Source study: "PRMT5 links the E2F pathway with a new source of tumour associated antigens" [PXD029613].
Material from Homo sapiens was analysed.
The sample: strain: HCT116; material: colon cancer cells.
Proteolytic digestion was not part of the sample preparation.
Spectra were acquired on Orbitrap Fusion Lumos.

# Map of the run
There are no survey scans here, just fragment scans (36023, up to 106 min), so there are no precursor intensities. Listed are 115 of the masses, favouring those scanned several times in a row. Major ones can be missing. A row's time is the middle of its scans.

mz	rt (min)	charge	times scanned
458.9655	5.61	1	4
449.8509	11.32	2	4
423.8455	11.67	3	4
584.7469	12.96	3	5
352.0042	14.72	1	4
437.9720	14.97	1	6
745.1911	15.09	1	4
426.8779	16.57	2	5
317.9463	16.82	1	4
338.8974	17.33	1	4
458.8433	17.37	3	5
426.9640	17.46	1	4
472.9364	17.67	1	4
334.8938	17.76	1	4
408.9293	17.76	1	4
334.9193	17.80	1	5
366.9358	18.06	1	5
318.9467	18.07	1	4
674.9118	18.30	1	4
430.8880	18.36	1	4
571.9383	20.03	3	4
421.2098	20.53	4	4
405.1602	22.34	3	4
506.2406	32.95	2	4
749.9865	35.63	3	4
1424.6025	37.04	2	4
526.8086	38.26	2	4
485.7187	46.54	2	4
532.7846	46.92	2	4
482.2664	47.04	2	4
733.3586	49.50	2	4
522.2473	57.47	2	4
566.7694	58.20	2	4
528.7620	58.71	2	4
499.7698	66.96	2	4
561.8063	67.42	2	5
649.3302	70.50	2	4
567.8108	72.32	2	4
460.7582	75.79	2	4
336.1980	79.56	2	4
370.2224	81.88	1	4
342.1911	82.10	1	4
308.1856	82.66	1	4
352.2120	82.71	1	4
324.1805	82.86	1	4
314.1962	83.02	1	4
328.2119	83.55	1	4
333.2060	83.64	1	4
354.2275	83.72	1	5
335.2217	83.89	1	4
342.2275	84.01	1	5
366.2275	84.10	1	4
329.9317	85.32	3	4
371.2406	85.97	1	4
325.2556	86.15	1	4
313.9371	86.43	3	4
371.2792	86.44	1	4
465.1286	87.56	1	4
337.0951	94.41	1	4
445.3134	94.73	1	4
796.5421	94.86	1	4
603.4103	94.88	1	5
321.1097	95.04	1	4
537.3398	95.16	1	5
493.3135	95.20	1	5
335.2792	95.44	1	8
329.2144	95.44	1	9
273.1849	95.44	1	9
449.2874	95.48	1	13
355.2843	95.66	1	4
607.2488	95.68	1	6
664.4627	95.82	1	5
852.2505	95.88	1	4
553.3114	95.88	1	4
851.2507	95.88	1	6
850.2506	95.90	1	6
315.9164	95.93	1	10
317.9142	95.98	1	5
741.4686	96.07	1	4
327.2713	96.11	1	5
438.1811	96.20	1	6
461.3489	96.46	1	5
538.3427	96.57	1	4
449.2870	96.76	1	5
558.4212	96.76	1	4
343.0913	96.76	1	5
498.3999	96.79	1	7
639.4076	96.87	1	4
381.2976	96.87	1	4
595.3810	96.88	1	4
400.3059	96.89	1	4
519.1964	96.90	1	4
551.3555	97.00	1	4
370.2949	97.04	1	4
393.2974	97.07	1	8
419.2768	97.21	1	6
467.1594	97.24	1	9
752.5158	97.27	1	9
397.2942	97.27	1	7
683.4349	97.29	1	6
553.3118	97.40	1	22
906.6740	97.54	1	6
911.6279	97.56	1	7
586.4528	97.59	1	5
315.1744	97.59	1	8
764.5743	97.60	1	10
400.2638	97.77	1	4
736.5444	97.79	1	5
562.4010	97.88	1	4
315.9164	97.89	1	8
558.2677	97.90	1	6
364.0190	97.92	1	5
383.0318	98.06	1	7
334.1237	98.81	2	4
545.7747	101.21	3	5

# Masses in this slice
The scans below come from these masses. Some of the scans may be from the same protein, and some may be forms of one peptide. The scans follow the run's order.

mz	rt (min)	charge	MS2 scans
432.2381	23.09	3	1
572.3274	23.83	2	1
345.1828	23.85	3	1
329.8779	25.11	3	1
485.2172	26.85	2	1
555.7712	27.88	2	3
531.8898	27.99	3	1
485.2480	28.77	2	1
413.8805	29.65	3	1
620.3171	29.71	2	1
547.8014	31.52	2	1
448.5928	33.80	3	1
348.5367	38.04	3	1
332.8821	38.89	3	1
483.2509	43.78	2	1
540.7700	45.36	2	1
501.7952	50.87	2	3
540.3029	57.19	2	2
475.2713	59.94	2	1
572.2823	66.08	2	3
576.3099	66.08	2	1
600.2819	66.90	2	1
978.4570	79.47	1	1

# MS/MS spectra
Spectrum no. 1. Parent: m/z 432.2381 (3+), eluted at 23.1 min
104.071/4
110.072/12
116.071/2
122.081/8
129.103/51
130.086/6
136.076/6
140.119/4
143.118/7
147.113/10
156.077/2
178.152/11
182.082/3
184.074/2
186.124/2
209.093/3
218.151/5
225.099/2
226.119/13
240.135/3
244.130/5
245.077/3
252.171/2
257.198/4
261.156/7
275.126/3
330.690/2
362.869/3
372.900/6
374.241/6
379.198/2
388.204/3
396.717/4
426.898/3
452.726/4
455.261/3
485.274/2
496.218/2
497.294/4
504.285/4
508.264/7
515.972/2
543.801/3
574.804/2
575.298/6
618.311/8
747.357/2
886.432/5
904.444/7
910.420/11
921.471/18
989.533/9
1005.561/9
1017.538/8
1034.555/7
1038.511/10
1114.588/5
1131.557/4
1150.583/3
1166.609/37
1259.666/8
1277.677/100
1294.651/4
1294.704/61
Best candidate: KKKYEDEINK (confident)
What each peak is: 1294.704 = prec, 129.103 = b2 2+, 1166.609 = y9, 921.471 = b7, 910.420 = y7, 147.113 = y1, 1038.511 = y8, 1017.538 = b8-NH3, 618.311 = y5, 904.444 = b7-NH3, 1034.555 = b8, 261.156 = y2, 130.086 = y1-NH3, 575.298 = y9-NH3 2+, 136.076 = Imm-Y, 374.241 = y3, 244.130 = y2-NH3, 257.198 = b2, 396.717 = b6 2+, 452.726 = b7-NH3 2+, 388.204 = b6-NH3 2+, 245.077 = int ED, 574.804 = b9 2+, 485.274 = y4-H2O, 330.690 = b5-NH3 2+, 747.357 = y6

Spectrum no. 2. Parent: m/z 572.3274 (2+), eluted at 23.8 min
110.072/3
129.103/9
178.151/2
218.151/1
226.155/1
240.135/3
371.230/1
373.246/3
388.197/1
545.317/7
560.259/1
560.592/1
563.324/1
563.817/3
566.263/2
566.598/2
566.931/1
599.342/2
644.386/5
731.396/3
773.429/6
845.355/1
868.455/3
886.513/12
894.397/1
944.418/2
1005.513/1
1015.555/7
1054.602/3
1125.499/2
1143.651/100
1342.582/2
Best candidate: KEIEVGGGRKA (confident)
What each peak is: 1143.651 = prec, 886.513 = y9, 1015.555 = y10, 545.317 = y6, 773.429 = y8, 644.386 = y7, 563.817 = prec-NH3 2+, 240.135 = b2-H2O, 1054.602 = b10, 599.342 = b5, 371.230 = b3, 563.324 = prec-H2O 2+, 218.151 = y2

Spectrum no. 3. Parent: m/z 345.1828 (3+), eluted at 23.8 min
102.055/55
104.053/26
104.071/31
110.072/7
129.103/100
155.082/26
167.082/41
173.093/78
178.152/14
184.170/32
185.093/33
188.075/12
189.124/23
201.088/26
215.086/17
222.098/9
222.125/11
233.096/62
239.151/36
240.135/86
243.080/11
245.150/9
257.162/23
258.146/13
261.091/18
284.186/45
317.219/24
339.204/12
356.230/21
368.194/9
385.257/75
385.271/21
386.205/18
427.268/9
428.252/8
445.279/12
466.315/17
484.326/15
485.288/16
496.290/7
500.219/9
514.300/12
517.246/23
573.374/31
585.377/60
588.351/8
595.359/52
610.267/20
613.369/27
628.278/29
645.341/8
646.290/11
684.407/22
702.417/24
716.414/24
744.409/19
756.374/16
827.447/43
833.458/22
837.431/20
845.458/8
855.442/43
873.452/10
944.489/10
Best candidate: AEMEKQKVA (confident)
What each peak is: 173.093 = a2, 102.055 = Imm-E, 573.374 = y5, 104.053 = Imm-M, 201.088 = b2, 702.417 = y6, 317.219 = y3, 189.124 = y2, 684.407 = y6-H2O, 833.458 = y7, 445.279 = y4, 944.489 = b8, 427.268 = y4-H2O, 428.252 = y4-NH3

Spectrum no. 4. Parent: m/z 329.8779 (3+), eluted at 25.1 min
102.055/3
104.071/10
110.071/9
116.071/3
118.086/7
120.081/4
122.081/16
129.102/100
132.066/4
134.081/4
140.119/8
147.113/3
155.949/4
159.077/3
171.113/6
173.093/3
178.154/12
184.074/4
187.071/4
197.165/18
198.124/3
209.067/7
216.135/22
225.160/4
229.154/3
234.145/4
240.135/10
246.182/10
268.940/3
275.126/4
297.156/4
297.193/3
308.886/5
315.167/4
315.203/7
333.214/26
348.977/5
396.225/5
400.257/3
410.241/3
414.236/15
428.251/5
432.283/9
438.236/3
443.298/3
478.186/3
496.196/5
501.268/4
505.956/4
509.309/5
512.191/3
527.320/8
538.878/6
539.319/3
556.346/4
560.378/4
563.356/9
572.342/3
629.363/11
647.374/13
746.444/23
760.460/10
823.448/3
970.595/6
Best candidate: KIGEKVSKV (confident)
What each peak is: 333.214 = y3, 746.444 = y7, 414.236 = int GEKV, 246.182 = y2, 432.283 = y4, 118.086 = y1, 315.203 = y3-H2O, 428.251 = b4, 315.167 = int GEK, 225.160 = b2-NH3, 297.156 = int GEK-H2O, 560.378 = y5, 556.346 = b5, 102.055 = Imm-E, 539.319 = b5-NH3, 229.154 = y2-NH3, 410.241 = b4-H2O, 400.257 = a4, 443.298 = int KVSK

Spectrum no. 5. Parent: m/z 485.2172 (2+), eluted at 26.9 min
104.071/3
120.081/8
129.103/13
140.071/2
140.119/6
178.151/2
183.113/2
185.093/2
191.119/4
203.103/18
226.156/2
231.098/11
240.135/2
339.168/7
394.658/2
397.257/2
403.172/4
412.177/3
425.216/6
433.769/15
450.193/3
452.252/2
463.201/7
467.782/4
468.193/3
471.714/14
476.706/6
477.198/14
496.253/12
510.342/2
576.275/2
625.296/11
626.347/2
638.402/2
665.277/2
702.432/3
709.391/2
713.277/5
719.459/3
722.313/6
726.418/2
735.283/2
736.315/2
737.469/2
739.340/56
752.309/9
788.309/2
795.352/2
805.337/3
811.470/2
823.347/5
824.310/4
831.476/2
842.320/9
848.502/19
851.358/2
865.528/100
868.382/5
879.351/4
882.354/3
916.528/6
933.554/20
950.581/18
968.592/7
Best candidate: TENEASRY (confident)
What each peak is: 739.340 = y6, 203.103 = a2, 496.253 = y4, 625.296 = y5, 231.098 = b2, 476.706 = prec-NH3 2+, 722.313 = y6-NH3, 425.216 = y3, 868.382 = y7, 851.358 = y7-NH3

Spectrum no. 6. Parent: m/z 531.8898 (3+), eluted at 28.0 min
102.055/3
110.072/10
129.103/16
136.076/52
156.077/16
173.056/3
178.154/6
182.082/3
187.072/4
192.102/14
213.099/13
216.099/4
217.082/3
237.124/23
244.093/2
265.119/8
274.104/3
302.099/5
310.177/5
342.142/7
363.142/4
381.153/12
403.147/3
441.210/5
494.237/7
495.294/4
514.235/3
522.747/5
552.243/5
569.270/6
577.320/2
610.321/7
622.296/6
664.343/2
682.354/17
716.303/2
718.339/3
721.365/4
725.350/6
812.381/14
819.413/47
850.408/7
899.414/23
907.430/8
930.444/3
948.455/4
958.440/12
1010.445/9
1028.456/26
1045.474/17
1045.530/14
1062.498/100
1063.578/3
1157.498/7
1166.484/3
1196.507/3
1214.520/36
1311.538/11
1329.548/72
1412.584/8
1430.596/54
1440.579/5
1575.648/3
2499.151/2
Best candidate: YTDGEESSDDGKKY (confident)
What each peak is: 1329.548 = y12, 1430.596 = y13, 136.076 = Imm-Y, 1214.520 = y11, 1028.456 = y9, 237.124 = a2, 899.414 = y8, 812.381 = y7, 1311.538 = y12-H2O, 1010.445 = y9-H2O, 265.119 = b2, 1412.584 = b13, 610.321 = y5, 1157.498 = y10, 725.350 = y6, 302.099 = int DGE, 310.177 = y2, 495.294 = y4, 187.072 = int GE, 217.082 = int TD, 102.055 = Imm-E, 173.056 = int DG, 274.104 = int TDG, 1196.507 = y11-H2O, 182.082 = y1, 403.147 = int TDGE
Likely co-fragmented peptide: NEHLQVEGH (2+, m/z 531.75): 156.077 = y1, 213.099 = y2, 244.093 = b2, 342.142 = y3, 381.153 = b3, 441.210 = y4, 494.237 = b4, 569.270 = y5, 622.296 = b5, 682.354 = y6, 721.365 = b6, 819.413 = y7, 850.408 = b7, 907.430 = b8, 948.455 = y8

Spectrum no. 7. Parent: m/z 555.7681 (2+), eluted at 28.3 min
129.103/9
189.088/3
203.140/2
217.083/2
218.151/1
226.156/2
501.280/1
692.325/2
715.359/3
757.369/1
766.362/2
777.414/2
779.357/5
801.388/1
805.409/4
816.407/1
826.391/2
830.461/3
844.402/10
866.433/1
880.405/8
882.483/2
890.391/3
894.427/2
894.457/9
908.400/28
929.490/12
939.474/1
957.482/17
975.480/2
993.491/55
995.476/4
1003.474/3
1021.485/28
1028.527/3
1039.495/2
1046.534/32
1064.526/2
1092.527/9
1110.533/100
Best candidate: SEKRMM[Oxidation]EIA (tentative) / SEKRM[Oxidation]MEIA (tentative)
The doubt is over which residue is modified.
What each peak is (top candidate): 1110.533 = prec, 993.491 = a8, 1021.485 = b8, 908.400 = b7, 957.482 = b8-CH4SO, 844.402 = b7-CH4SO, 894.457 = y7, 880.405 = a7, 779.357 = b6, 1003.474 = b8-H2O, 715.359 = b6-CH4SO, 890.391 = b7-H2O, 189.088 = a2, 830.461 = y7-CH4SO, 217.083 = b2, 766.362 = y6, 203.140 = y2, 501.280 = b4

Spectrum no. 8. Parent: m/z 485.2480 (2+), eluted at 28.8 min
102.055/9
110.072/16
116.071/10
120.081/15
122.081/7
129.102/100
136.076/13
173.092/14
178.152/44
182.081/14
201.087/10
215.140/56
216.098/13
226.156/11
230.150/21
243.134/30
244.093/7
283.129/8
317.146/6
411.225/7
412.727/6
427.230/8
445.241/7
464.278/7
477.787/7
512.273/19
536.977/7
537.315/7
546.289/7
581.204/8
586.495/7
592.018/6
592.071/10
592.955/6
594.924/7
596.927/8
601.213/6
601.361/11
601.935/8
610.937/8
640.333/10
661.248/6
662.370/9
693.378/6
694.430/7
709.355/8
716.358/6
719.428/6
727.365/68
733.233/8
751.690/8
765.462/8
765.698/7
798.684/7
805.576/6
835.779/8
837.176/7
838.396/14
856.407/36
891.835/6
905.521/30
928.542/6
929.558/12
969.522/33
Best candidate: LESQTKTY (confident)
What each peak is: 727.365 = y6, 215.140 = a2, 856.407 = y7, 243.134 = b2, 512.273 = y4, 838.396 = y7-H2O, 182.081 = y1, 136.076 = Imm-Y, 640.333 = y5, 102.055 = Imm-E, 283.129 = y2, 709.355 = y6-H2O, 445.241 = int SQTK, 411.225 = y3, 317.146 = int SQT

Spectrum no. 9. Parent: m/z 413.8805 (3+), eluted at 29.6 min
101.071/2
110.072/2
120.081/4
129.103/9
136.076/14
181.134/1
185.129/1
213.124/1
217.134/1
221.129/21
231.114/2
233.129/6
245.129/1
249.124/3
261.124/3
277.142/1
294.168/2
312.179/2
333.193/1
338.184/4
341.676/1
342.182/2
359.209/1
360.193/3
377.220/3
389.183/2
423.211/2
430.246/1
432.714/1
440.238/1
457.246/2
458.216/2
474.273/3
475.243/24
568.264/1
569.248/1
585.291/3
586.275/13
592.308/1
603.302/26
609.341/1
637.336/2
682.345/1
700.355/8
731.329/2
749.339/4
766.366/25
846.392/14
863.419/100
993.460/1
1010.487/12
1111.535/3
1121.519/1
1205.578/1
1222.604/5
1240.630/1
Best candidate: KTFPYQHRY (confident)
What each peak is: 863.419 = y6, 603.302 = y4, 766.366 = y5, 475.243 = y3, 221.129 = int TF-CO, 136.076 = Imm-Y, 846.392 = y6-NH3, 586.275 = y4-NH3, 1010.487 = y7, 233.129 = int PY-CO, 120.081 = Imm-F, 338.184 = y2, 749.339 = y5-NH3, 377.220 = b3, 249.124 = int TF, 585.291 = y4-H2O, 261.124 = int PY, 474.273 = b4, 360.193 = b3-NH3, 1111.535 = y8, 101.071 = Imm-Q, 457.246 = b4-NH3, 231.114 = int TF-H2O, 389.183 = int PYQ, 110.072 = Imm-H, 458.216 = y3-NH3, 637.336 = b5, 294.168 = int HR, 213.124 = b2-NH3, 245.129 = int FP, 682.345 = int PYQHR, 359.209 = b3-H2O, 217.134 = int FP-CO, 993.460 = y7-NH3, 609.341 = a5

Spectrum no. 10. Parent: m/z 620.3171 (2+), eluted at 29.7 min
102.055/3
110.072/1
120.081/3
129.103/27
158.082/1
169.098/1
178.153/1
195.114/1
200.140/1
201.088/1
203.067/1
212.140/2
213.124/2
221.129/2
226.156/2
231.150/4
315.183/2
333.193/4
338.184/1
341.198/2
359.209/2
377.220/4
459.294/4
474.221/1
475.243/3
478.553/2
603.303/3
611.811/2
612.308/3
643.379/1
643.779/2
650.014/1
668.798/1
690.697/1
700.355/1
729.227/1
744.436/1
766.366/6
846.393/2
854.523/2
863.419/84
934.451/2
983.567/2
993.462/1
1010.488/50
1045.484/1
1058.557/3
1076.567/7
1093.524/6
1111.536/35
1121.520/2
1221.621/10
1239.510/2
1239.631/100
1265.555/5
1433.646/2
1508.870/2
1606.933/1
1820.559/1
Same neutral mass as scan 9, in a different charge state and at about the same time. Shared peaks include that scan's b3, y2, y3, y4, y5, y6, y7 and y8.
Best candidate: KTFPYQHRY (confident)
What each peak is: 1239.631 = prec, 863.419 = y6, 1010.488 = y7, 1111.536 = y8, 1093.524 = y8-H2O, 766.366 = y5, 377.220 = b3, 1058.557 = b8, 603.303 = y4, 475.243 = y3, 120.081 = Imm-F, 359.209 = b3-H2O, 846.393 = y6-NH3, 611.811 = prec-NH3 2+, 213.124 = b2-NH3, 212.140 = b2-H2O, 338.184 = y2, 993.462 = y7-NH3, 110.072 = Imm-H

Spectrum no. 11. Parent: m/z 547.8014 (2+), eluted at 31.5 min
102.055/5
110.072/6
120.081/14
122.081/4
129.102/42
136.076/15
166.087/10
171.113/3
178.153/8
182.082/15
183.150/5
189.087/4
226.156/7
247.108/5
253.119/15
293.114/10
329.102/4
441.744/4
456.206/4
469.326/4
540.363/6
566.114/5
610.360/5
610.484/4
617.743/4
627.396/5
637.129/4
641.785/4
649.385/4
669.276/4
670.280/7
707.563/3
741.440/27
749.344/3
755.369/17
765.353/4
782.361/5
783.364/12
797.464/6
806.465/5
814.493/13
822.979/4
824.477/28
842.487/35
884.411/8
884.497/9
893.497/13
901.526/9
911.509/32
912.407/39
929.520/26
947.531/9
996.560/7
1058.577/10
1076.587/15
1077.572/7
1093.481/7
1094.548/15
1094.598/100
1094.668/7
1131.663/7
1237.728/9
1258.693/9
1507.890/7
Best candidate: KRALASNTSF (confident)
What each peak is: 1094.598 = prec, 842.487 = b8, 911.509 = b9-H2O, 824.477 = b8-H2O, 741.440 = b7, 929.520 = b9, 253.119 = y2, 120.081 = Imm-F, 814.493 = a8, 166.087 = y1, 901.526 = a9, 540.363 = b5, 627.396 = b6, 469.326 = b4

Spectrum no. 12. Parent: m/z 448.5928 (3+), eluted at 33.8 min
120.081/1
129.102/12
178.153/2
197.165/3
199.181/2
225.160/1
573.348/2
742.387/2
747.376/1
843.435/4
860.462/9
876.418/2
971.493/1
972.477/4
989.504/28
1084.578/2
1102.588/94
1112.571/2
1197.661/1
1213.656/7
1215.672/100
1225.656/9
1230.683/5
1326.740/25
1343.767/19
Best candidate: KLIETGERERL (confident)
What each peak is: 1215.672 = y10, 1102.588 = y9, 989.504 = y8, 1343.767 = prec, 860.462 = y7, 972.477 = y8-NH3, 843.435 = y7-NH3, 1084.578 = y9-H2O, 573.348 = y4, 742.387 = y6-NH3, 1197.661 = y10-H2O, 225.160 = b2-NH3, 971.493 = y8-H2O

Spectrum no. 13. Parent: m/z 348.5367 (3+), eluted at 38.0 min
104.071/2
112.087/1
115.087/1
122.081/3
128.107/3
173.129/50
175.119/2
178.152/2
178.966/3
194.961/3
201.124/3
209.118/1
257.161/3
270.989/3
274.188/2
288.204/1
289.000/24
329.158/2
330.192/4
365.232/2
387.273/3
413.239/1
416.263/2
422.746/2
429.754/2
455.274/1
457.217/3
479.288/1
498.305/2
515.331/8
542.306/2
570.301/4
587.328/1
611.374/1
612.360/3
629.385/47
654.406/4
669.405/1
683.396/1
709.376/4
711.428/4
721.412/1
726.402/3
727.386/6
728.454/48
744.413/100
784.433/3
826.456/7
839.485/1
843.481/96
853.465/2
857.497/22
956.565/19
Best candidate: SLDGRQIRV (confident)
What each peak is: 843.481 = y7, 173.129 = a2, 728.454 = y6, 956.565 = y8, 515.331 = y4, 826.456 = y7-NH3, 711.428 = y6-NH3, 654.406 = y5-NH3, 201.124 = b2, 457.217 = int DGRQ, 257.161 = y2-NH3, 387.273 = y3, 274.188 = y2, 329.158 = int DGR, 498.305 = y4-NH3, 413.239 = y7-H2O 2+, 455.274 = int GRQI, 112.087 = Imm-R-NH3

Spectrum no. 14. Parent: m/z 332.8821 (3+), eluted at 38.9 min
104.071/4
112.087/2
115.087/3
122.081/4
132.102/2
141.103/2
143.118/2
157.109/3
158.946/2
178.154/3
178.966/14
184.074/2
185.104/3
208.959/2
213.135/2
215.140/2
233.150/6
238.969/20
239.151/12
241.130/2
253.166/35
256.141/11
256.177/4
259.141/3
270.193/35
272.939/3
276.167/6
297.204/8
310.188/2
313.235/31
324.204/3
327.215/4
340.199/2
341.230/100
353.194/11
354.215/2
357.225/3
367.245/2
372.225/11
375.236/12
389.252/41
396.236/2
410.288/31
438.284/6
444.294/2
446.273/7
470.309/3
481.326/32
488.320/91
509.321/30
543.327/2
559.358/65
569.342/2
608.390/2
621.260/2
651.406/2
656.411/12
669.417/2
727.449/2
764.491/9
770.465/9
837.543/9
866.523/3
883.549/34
Best candidate: IRAPAVRTL (confident)
What each peak is: 341.230 = b3, 488.320 = y4, 559.358 = y5, 389.252 = y3, 270.193 = b2, 253.166 = b2-NH3, 883.549 = y8, 481.326 = a5, 410.288 = a4, 313.235 = a3, 509.321 = b5, 656.411 = y6, 372.225 = y3-NH3, 764.491 = b7, 438.284 = b4, 233.150 = y2, 327.215 = int AVR, 256.177 = int VR, 470.309 = y4-H2O, 357.225 = int VRT, 866.523 = y8-NH3, 324.204 = b3-NH3, 112.087 = Imm-R-NH3, 727.449 = y7, 396.236 = int RAPA, 215.140 = y2-H2O, 608.390 = b6, 132.102 = y1

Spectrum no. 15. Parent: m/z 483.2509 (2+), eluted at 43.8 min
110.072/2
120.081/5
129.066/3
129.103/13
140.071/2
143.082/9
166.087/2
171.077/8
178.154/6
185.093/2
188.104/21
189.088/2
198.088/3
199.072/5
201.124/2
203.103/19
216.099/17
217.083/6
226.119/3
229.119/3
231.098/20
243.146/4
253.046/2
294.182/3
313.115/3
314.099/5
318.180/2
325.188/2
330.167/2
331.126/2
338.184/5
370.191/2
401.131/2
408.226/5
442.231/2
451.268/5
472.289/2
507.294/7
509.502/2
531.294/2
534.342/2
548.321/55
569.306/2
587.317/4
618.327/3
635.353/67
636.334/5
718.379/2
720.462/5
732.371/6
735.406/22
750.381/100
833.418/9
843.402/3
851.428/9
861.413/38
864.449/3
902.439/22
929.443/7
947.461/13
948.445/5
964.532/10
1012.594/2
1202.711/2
Best candidate: TEVEVNKF (confident)
What each peak is: 735.406 = y6, 231.098 = b2, 203.103 = a2, 507.294 = y4, 408.226 = y3, 120.081 = Imm-F, 636.334 = y5, 294.182 = y2, 864.449 = y7, 618.327 = y5-H2O, 718.379 = y6-NH3, 166.087 = y1, 330.167 = b3
Likely co-fragmented peptide: NTDSPLRY (2+, m/z 483.24): 216.099 = b2, 331.126 = b3, 338.184 = y2, 451.268 = y3, 548.321 = y4, 635.353 = y5, 750.381 = y6, 851.428 = y7

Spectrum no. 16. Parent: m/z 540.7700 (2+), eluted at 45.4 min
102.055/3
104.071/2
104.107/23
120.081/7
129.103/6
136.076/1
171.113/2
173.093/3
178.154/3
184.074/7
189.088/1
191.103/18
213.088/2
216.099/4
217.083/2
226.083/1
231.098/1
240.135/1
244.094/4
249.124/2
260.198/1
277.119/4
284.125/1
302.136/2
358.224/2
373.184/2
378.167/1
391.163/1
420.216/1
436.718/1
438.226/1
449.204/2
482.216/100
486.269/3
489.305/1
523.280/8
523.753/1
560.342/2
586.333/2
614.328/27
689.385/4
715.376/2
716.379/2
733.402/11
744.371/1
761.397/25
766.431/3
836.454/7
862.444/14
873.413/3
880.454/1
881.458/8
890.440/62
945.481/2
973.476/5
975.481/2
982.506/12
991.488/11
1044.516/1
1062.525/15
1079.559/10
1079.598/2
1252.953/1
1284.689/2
Best candidate: SERLQFETA (confident)
What each peak is: 890.440 = b7, 614.328 = b5, 761.397 = b6, 191.103 = y2, 862.444 = a7, 991.488 = b8, 733.402 = a6, 120.081 = Imm-F, 973.476 = b8-H2O, 873.413 = b7-NH3, 173.093 = y2-H2O, 102.055 = Imm-E, 486.269 = b4, 449.204 = y4-H2O, 586.333 = a5, 302.136 = y3-H2O, 373.184 = b3, 217.083 = b2, 378.167 = int FET, 744.371 = b6-NH3, 189.088 = a2, 436.718 = b7-H2O 2+

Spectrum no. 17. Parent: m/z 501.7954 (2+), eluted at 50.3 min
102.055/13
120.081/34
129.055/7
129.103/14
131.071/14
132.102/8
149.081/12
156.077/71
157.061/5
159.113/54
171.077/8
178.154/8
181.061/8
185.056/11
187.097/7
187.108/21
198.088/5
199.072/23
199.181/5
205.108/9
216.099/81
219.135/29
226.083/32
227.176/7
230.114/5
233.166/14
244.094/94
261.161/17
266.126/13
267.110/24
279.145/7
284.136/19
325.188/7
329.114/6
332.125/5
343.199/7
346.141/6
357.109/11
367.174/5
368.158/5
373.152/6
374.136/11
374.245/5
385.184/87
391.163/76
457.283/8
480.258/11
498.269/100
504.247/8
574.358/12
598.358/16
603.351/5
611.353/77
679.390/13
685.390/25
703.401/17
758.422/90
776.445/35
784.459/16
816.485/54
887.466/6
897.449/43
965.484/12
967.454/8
Best candidate: SVLEKQVSL (confident)
What each peak is: 816.485 = y7, 159.113 = a2, 219.135 = y2, 685.390 = b6, 187.108 = b2, 703.401 = y6, 784.459 = b7, 102.055 = Imm-E, 574.358 = y5, 132.102 = y1, 343.199 = b6 2+

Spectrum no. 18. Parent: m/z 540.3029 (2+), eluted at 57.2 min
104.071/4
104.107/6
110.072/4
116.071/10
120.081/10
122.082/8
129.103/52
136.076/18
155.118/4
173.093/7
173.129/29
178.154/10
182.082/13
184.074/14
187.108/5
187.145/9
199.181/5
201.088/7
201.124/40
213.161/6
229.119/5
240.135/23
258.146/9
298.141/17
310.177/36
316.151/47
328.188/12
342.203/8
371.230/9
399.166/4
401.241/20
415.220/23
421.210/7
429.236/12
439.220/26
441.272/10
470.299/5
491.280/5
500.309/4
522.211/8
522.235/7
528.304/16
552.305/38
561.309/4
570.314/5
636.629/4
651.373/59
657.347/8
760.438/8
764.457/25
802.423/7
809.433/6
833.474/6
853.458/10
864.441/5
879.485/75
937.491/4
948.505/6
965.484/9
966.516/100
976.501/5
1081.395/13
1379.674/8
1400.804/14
Best candidate: LSDIVIEKY (confident)
What each peak is: 966.516 = y8, 879.485 = y7, 651.373 = y5, 316.151 = b3, 201.124 = b2, 552.305 = y4, 310.177 = y2, 173.129 = a2, 439.220 = y3, 764.457 = y6, 415.220 = int SDIV, 240.135 = int EK-H2O, 401.241 = a4, 136.076 = Imm-Y, 298.141 = b3-H2O, 528.304 = b5, 182.082 = y1, 429.236 = b4, 328.188 = int DIV, 441.272 = int DIVI, 371.230 = int IEK, 258.146 = int EK, 342.203 = int VIE, 421.210 = y3-H2O, 213.161 = int IV, 948.505 = y8-H2O, 229.119 = int DI, 470.299 = int VIEK, 500.309 = a5

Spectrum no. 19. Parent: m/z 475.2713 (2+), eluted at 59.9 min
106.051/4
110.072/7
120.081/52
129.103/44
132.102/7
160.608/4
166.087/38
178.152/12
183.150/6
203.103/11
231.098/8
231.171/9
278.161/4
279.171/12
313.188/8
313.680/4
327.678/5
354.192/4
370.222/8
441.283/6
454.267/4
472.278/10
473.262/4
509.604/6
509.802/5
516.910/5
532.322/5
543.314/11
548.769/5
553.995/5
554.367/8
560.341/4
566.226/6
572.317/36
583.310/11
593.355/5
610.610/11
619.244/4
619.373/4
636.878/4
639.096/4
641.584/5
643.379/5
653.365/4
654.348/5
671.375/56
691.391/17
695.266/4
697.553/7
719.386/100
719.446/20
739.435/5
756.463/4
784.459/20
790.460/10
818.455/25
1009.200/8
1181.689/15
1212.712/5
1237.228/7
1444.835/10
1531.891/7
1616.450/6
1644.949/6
Best candidate: TEKIAQLF (confident)
What each peak is: 671.375 = b6, 120.081 = Imm-F, 166.087 = y1, 784.459 = b7, 719.446 = y6, 279.171 = y2, 543.314 = b5, 203.103 = a2, 472.278 = b4, 231.098 = b2, 313.188 = int IAQ, 441.283 = int KIAQ, 327.678 = b6-NH3 2+, 643.379 = a6, 654.348 = b6-NH3, 756.463 = a7, 454.267 = b4-H2O, 653.365 = b6-H2O

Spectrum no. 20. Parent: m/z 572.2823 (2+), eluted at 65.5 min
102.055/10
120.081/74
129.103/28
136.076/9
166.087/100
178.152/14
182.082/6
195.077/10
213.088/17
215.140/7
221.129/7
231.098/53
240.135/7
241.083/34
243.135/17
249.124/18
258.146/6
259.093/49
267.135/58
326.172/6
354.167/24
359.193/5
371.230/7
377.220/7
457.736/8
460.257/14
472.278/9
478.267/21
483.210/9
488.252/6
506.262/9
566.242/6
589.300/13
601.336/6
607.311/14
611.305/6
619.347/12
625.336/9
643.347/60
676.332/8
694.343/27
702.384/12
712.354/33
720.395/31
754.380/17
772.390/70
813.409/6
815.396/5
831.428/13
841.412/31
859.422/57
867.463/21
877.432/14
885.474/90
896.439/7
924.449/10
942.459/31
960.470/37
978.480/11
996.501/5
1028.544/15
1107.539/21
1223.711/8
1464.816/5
Best candidate: EELEKTFTF (confident)
What each peak is: 166.087 = y1, 885.474 = y7, 120.081 = Imm-F, 772.390 = y6, 643.347 = y5, 267.135 = y2, 859.422 = b7-H2O, 231.098 = a2, 259.093 = b2, 960.470 = b8-H2O, 241.083 = b2-H2O, 712.354 = b6-H2O, 354.167 = b3-H2O, 867.463 = y7-H2O, 478.267 = int KTFT, 249.124 = y2-H2O, 243.135 = int EL, 754.380 = y6-H2O, 877.432 = b7, 978.480 = b8, 102.055 = a1, 472.278 = int LEKT, 483.210 = b4-H2O, 625.336 = y5-H2O, 506.262 = int EKTF, 215.140 = int EL-CO, 240.135 = int EK-H2O, 371.230 = int LEK, 377.220 = int KTF, 611.305 = b5-H2O, 258.146 = int EK, 996.501 = y8-H2O, 359.193 = int EKT

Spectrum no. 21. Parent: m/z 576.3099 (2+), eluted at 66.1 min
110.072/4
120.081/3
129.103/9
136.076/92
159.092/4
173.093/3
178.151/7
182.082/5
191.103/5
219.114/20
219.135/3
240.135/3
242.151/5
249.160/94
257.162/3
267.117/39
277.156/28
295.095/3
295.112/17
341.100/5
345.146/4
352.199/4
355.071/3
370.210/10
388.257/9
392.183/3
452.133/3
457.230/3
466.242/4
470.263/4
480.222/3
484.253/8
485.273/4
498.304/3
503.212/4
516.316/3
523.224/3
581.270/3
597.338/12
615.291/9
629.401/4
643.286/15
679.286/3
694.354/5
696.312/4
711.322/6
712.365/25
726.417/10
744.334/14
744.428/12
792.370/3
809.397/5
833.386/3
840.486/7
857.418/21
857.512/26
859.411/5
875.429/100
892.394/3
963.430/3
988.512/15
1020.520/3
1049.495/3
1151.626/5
Best candidate: YMLDLQKQL (confident)
What each peak is: 875.429 = b7-NH3, 136.076 = Imm-Y, 267.117 = a2, 857.512 = y7, 295.112 = b2, 744.428 = y6, 726.417 = y6-H2O, 388.257 = y3, 840.486 = y7-NH3, 242.151 = y2-H2O, 485.273 = int DLQK, 470.263 = int LDLQ, 629.401 = y5, 257.162 = int QK, 516.316 = y4, 498.304 = y4-H2O, 1020.520 = b8, 523.224 = b4
Likely co-fragmented peptide: YLYDLNHTL (2+, m/z 576.29): 277.156 = b2, 370.210 = y3, 484.253 = y4, 597.338 = y5, 712.365 = y6, 988.512 = y8

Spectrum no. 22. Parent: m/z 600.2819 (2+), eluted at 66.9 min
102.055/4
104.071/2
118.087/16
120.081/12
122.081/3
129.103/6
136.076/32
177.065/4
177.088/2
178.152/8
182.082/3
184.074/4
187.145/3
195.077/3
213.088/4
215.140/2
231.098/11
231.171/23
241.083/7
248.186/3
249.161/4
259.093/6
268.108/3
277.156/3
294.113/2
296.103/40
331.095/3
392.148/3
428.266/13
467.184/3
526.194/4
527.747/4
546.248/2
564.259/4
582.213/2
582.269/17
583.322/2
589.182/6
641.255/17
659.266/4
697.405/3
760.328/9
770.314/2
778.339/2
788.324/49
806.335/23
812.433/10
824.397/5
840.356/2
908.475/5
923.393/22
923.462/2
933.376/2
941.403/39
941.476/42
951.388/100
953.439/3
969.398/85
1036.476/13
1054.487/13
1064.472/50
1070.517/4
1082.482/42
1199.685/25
Best candidate: EEEDRFYLV (confident)
What each peak is: 951.388 = b7-H2O, 969.398 = b7, 1064.472 = b8-H2O, 788.324 = b6-H2O, 1082.482 = b8, 941.476 = y7, 941.403 = a7, 136.076 = Imm-Y, 806.335 = b6, 231.171 = y2, 582.269 = int DRFY, 641.255 = b5-H2O, 118.087 = y1, 1054.487 = a8, 120.081 = Imm-F, 231.098 = a2, 812.433 = y6, 241.083 = b2-H2O, 259.093 = b2, 102.055 = a1, 249.161 = int YL-CO, 659.266 = b5, 1070.517 = y8, 277.156 = int YL, 697.405 = y5, 778.339 = a6, 923.462 = y7-H2O

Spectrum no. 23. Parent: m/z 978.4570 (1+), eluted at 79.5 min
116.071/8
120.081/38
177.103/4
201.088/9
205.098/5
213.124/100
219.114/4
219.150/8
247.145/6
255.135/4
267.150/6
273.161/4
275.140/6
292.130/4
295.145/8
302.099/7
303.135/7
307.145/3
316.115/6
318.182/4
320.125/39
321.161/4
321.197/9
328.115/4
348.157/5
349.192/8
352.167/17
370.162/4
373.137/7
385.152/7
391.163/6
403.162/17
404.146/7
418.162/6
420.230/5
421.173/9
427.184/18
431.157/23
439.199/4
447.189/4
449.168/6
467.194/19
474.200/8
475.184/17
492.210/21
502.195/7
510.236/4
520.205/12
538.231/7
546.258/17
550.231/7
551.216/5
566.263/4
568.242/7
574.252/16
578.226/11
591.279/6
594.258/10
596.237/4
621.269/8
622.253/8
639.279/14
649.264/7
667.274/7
Best candidate: AEDGFFVPP (confident)
What each peak is: 213.124 = y2, 320.125 = int DGF, 120.081 = Imm-F, 492.210 = a5, 467.194 = int DGFF, 352.167 = int GFF, 639.279 = a6, 520.205 = b5, 201.088 = b2, 116.071 = y1, 649.264 = b6-H2O, 302.099 = int EDG, 373.137 = b4, 502.195 = b5-H2O, 667.274 = b6, 316.115 = b3, 449.168 = int EDGF

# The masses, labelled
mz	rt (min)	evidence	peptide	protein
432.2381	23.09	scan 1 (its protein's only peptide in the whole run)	KKKYEDEINK	KRT3 (or a close relative), a contaminant (rests on one peptide)
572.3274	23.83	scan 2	KEIEVGGGRKA	RPS7
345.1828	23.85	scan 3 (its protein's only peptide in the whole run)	AEMEKQKVA	PTPN23 (rests on one peptide)
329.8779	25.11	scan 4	KIGEKVSKV	TTC33
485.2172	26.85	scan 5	TENEASRY	THOC2
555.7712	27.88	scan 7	SEKRMM[Oxidation]EIA (site uncertain)	POLR1E
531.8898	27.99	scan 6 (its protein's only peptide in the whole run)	YTDGEESSDDGKKY	CFAP97 (rests on one peptide)
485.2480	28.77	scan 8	LESQTKTY	POLR1E
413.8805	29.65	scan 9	KTFPYQHRY	THOC2
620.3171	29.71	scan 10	KTFPYQHRY	THOC2
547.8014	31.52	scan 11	KRALASNTSF	KIF4A (or a close relative)
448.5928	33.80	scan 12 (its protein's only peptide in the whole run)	KLIETGERERL	ENY2 (rests on one peptide)
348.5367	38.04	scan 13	SLDGRQIRV	RBM3
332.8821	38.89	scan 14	IRAPAVRTL	PKP3
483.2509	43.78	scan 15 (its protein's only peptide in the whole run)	TEVEVNKF	GPHN (rests on one peptide)
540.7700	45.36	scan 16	SERLQFETA	AKAP9
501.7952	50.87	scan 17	SVLEKQVSL	CEP57
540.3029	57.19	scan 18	LSDIVIEKY	WDR27
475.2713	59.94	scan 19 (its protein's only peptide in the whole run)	TEKIAQLF	TFCP2 (rests on one peptide)
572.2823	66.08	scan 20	EELEKTFTF	TCIRG1
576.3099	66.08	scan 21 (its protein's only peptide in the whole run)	YMLDLQKQL	SH3GLB1 (rests on one peptide)
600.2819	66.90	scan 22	EEEDRFYLV	MKNK2
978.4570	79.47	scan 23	AEDGFFVPP	COPA

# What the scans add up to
- Scans 5, 9 and 10: 2 peptides of THO complex subunit 2 (THOC2, Q8NI27). These scans cover residues 513-521 and 1032-1039 of its 1593 residues.
- Scans 7 and 8: 2 peptides of DNA-directed RNA polymerase I subunit RPA49 (POLR1E, Q9GZS1). These scans cover residues 124-131 and 364-372 of its 419 residues.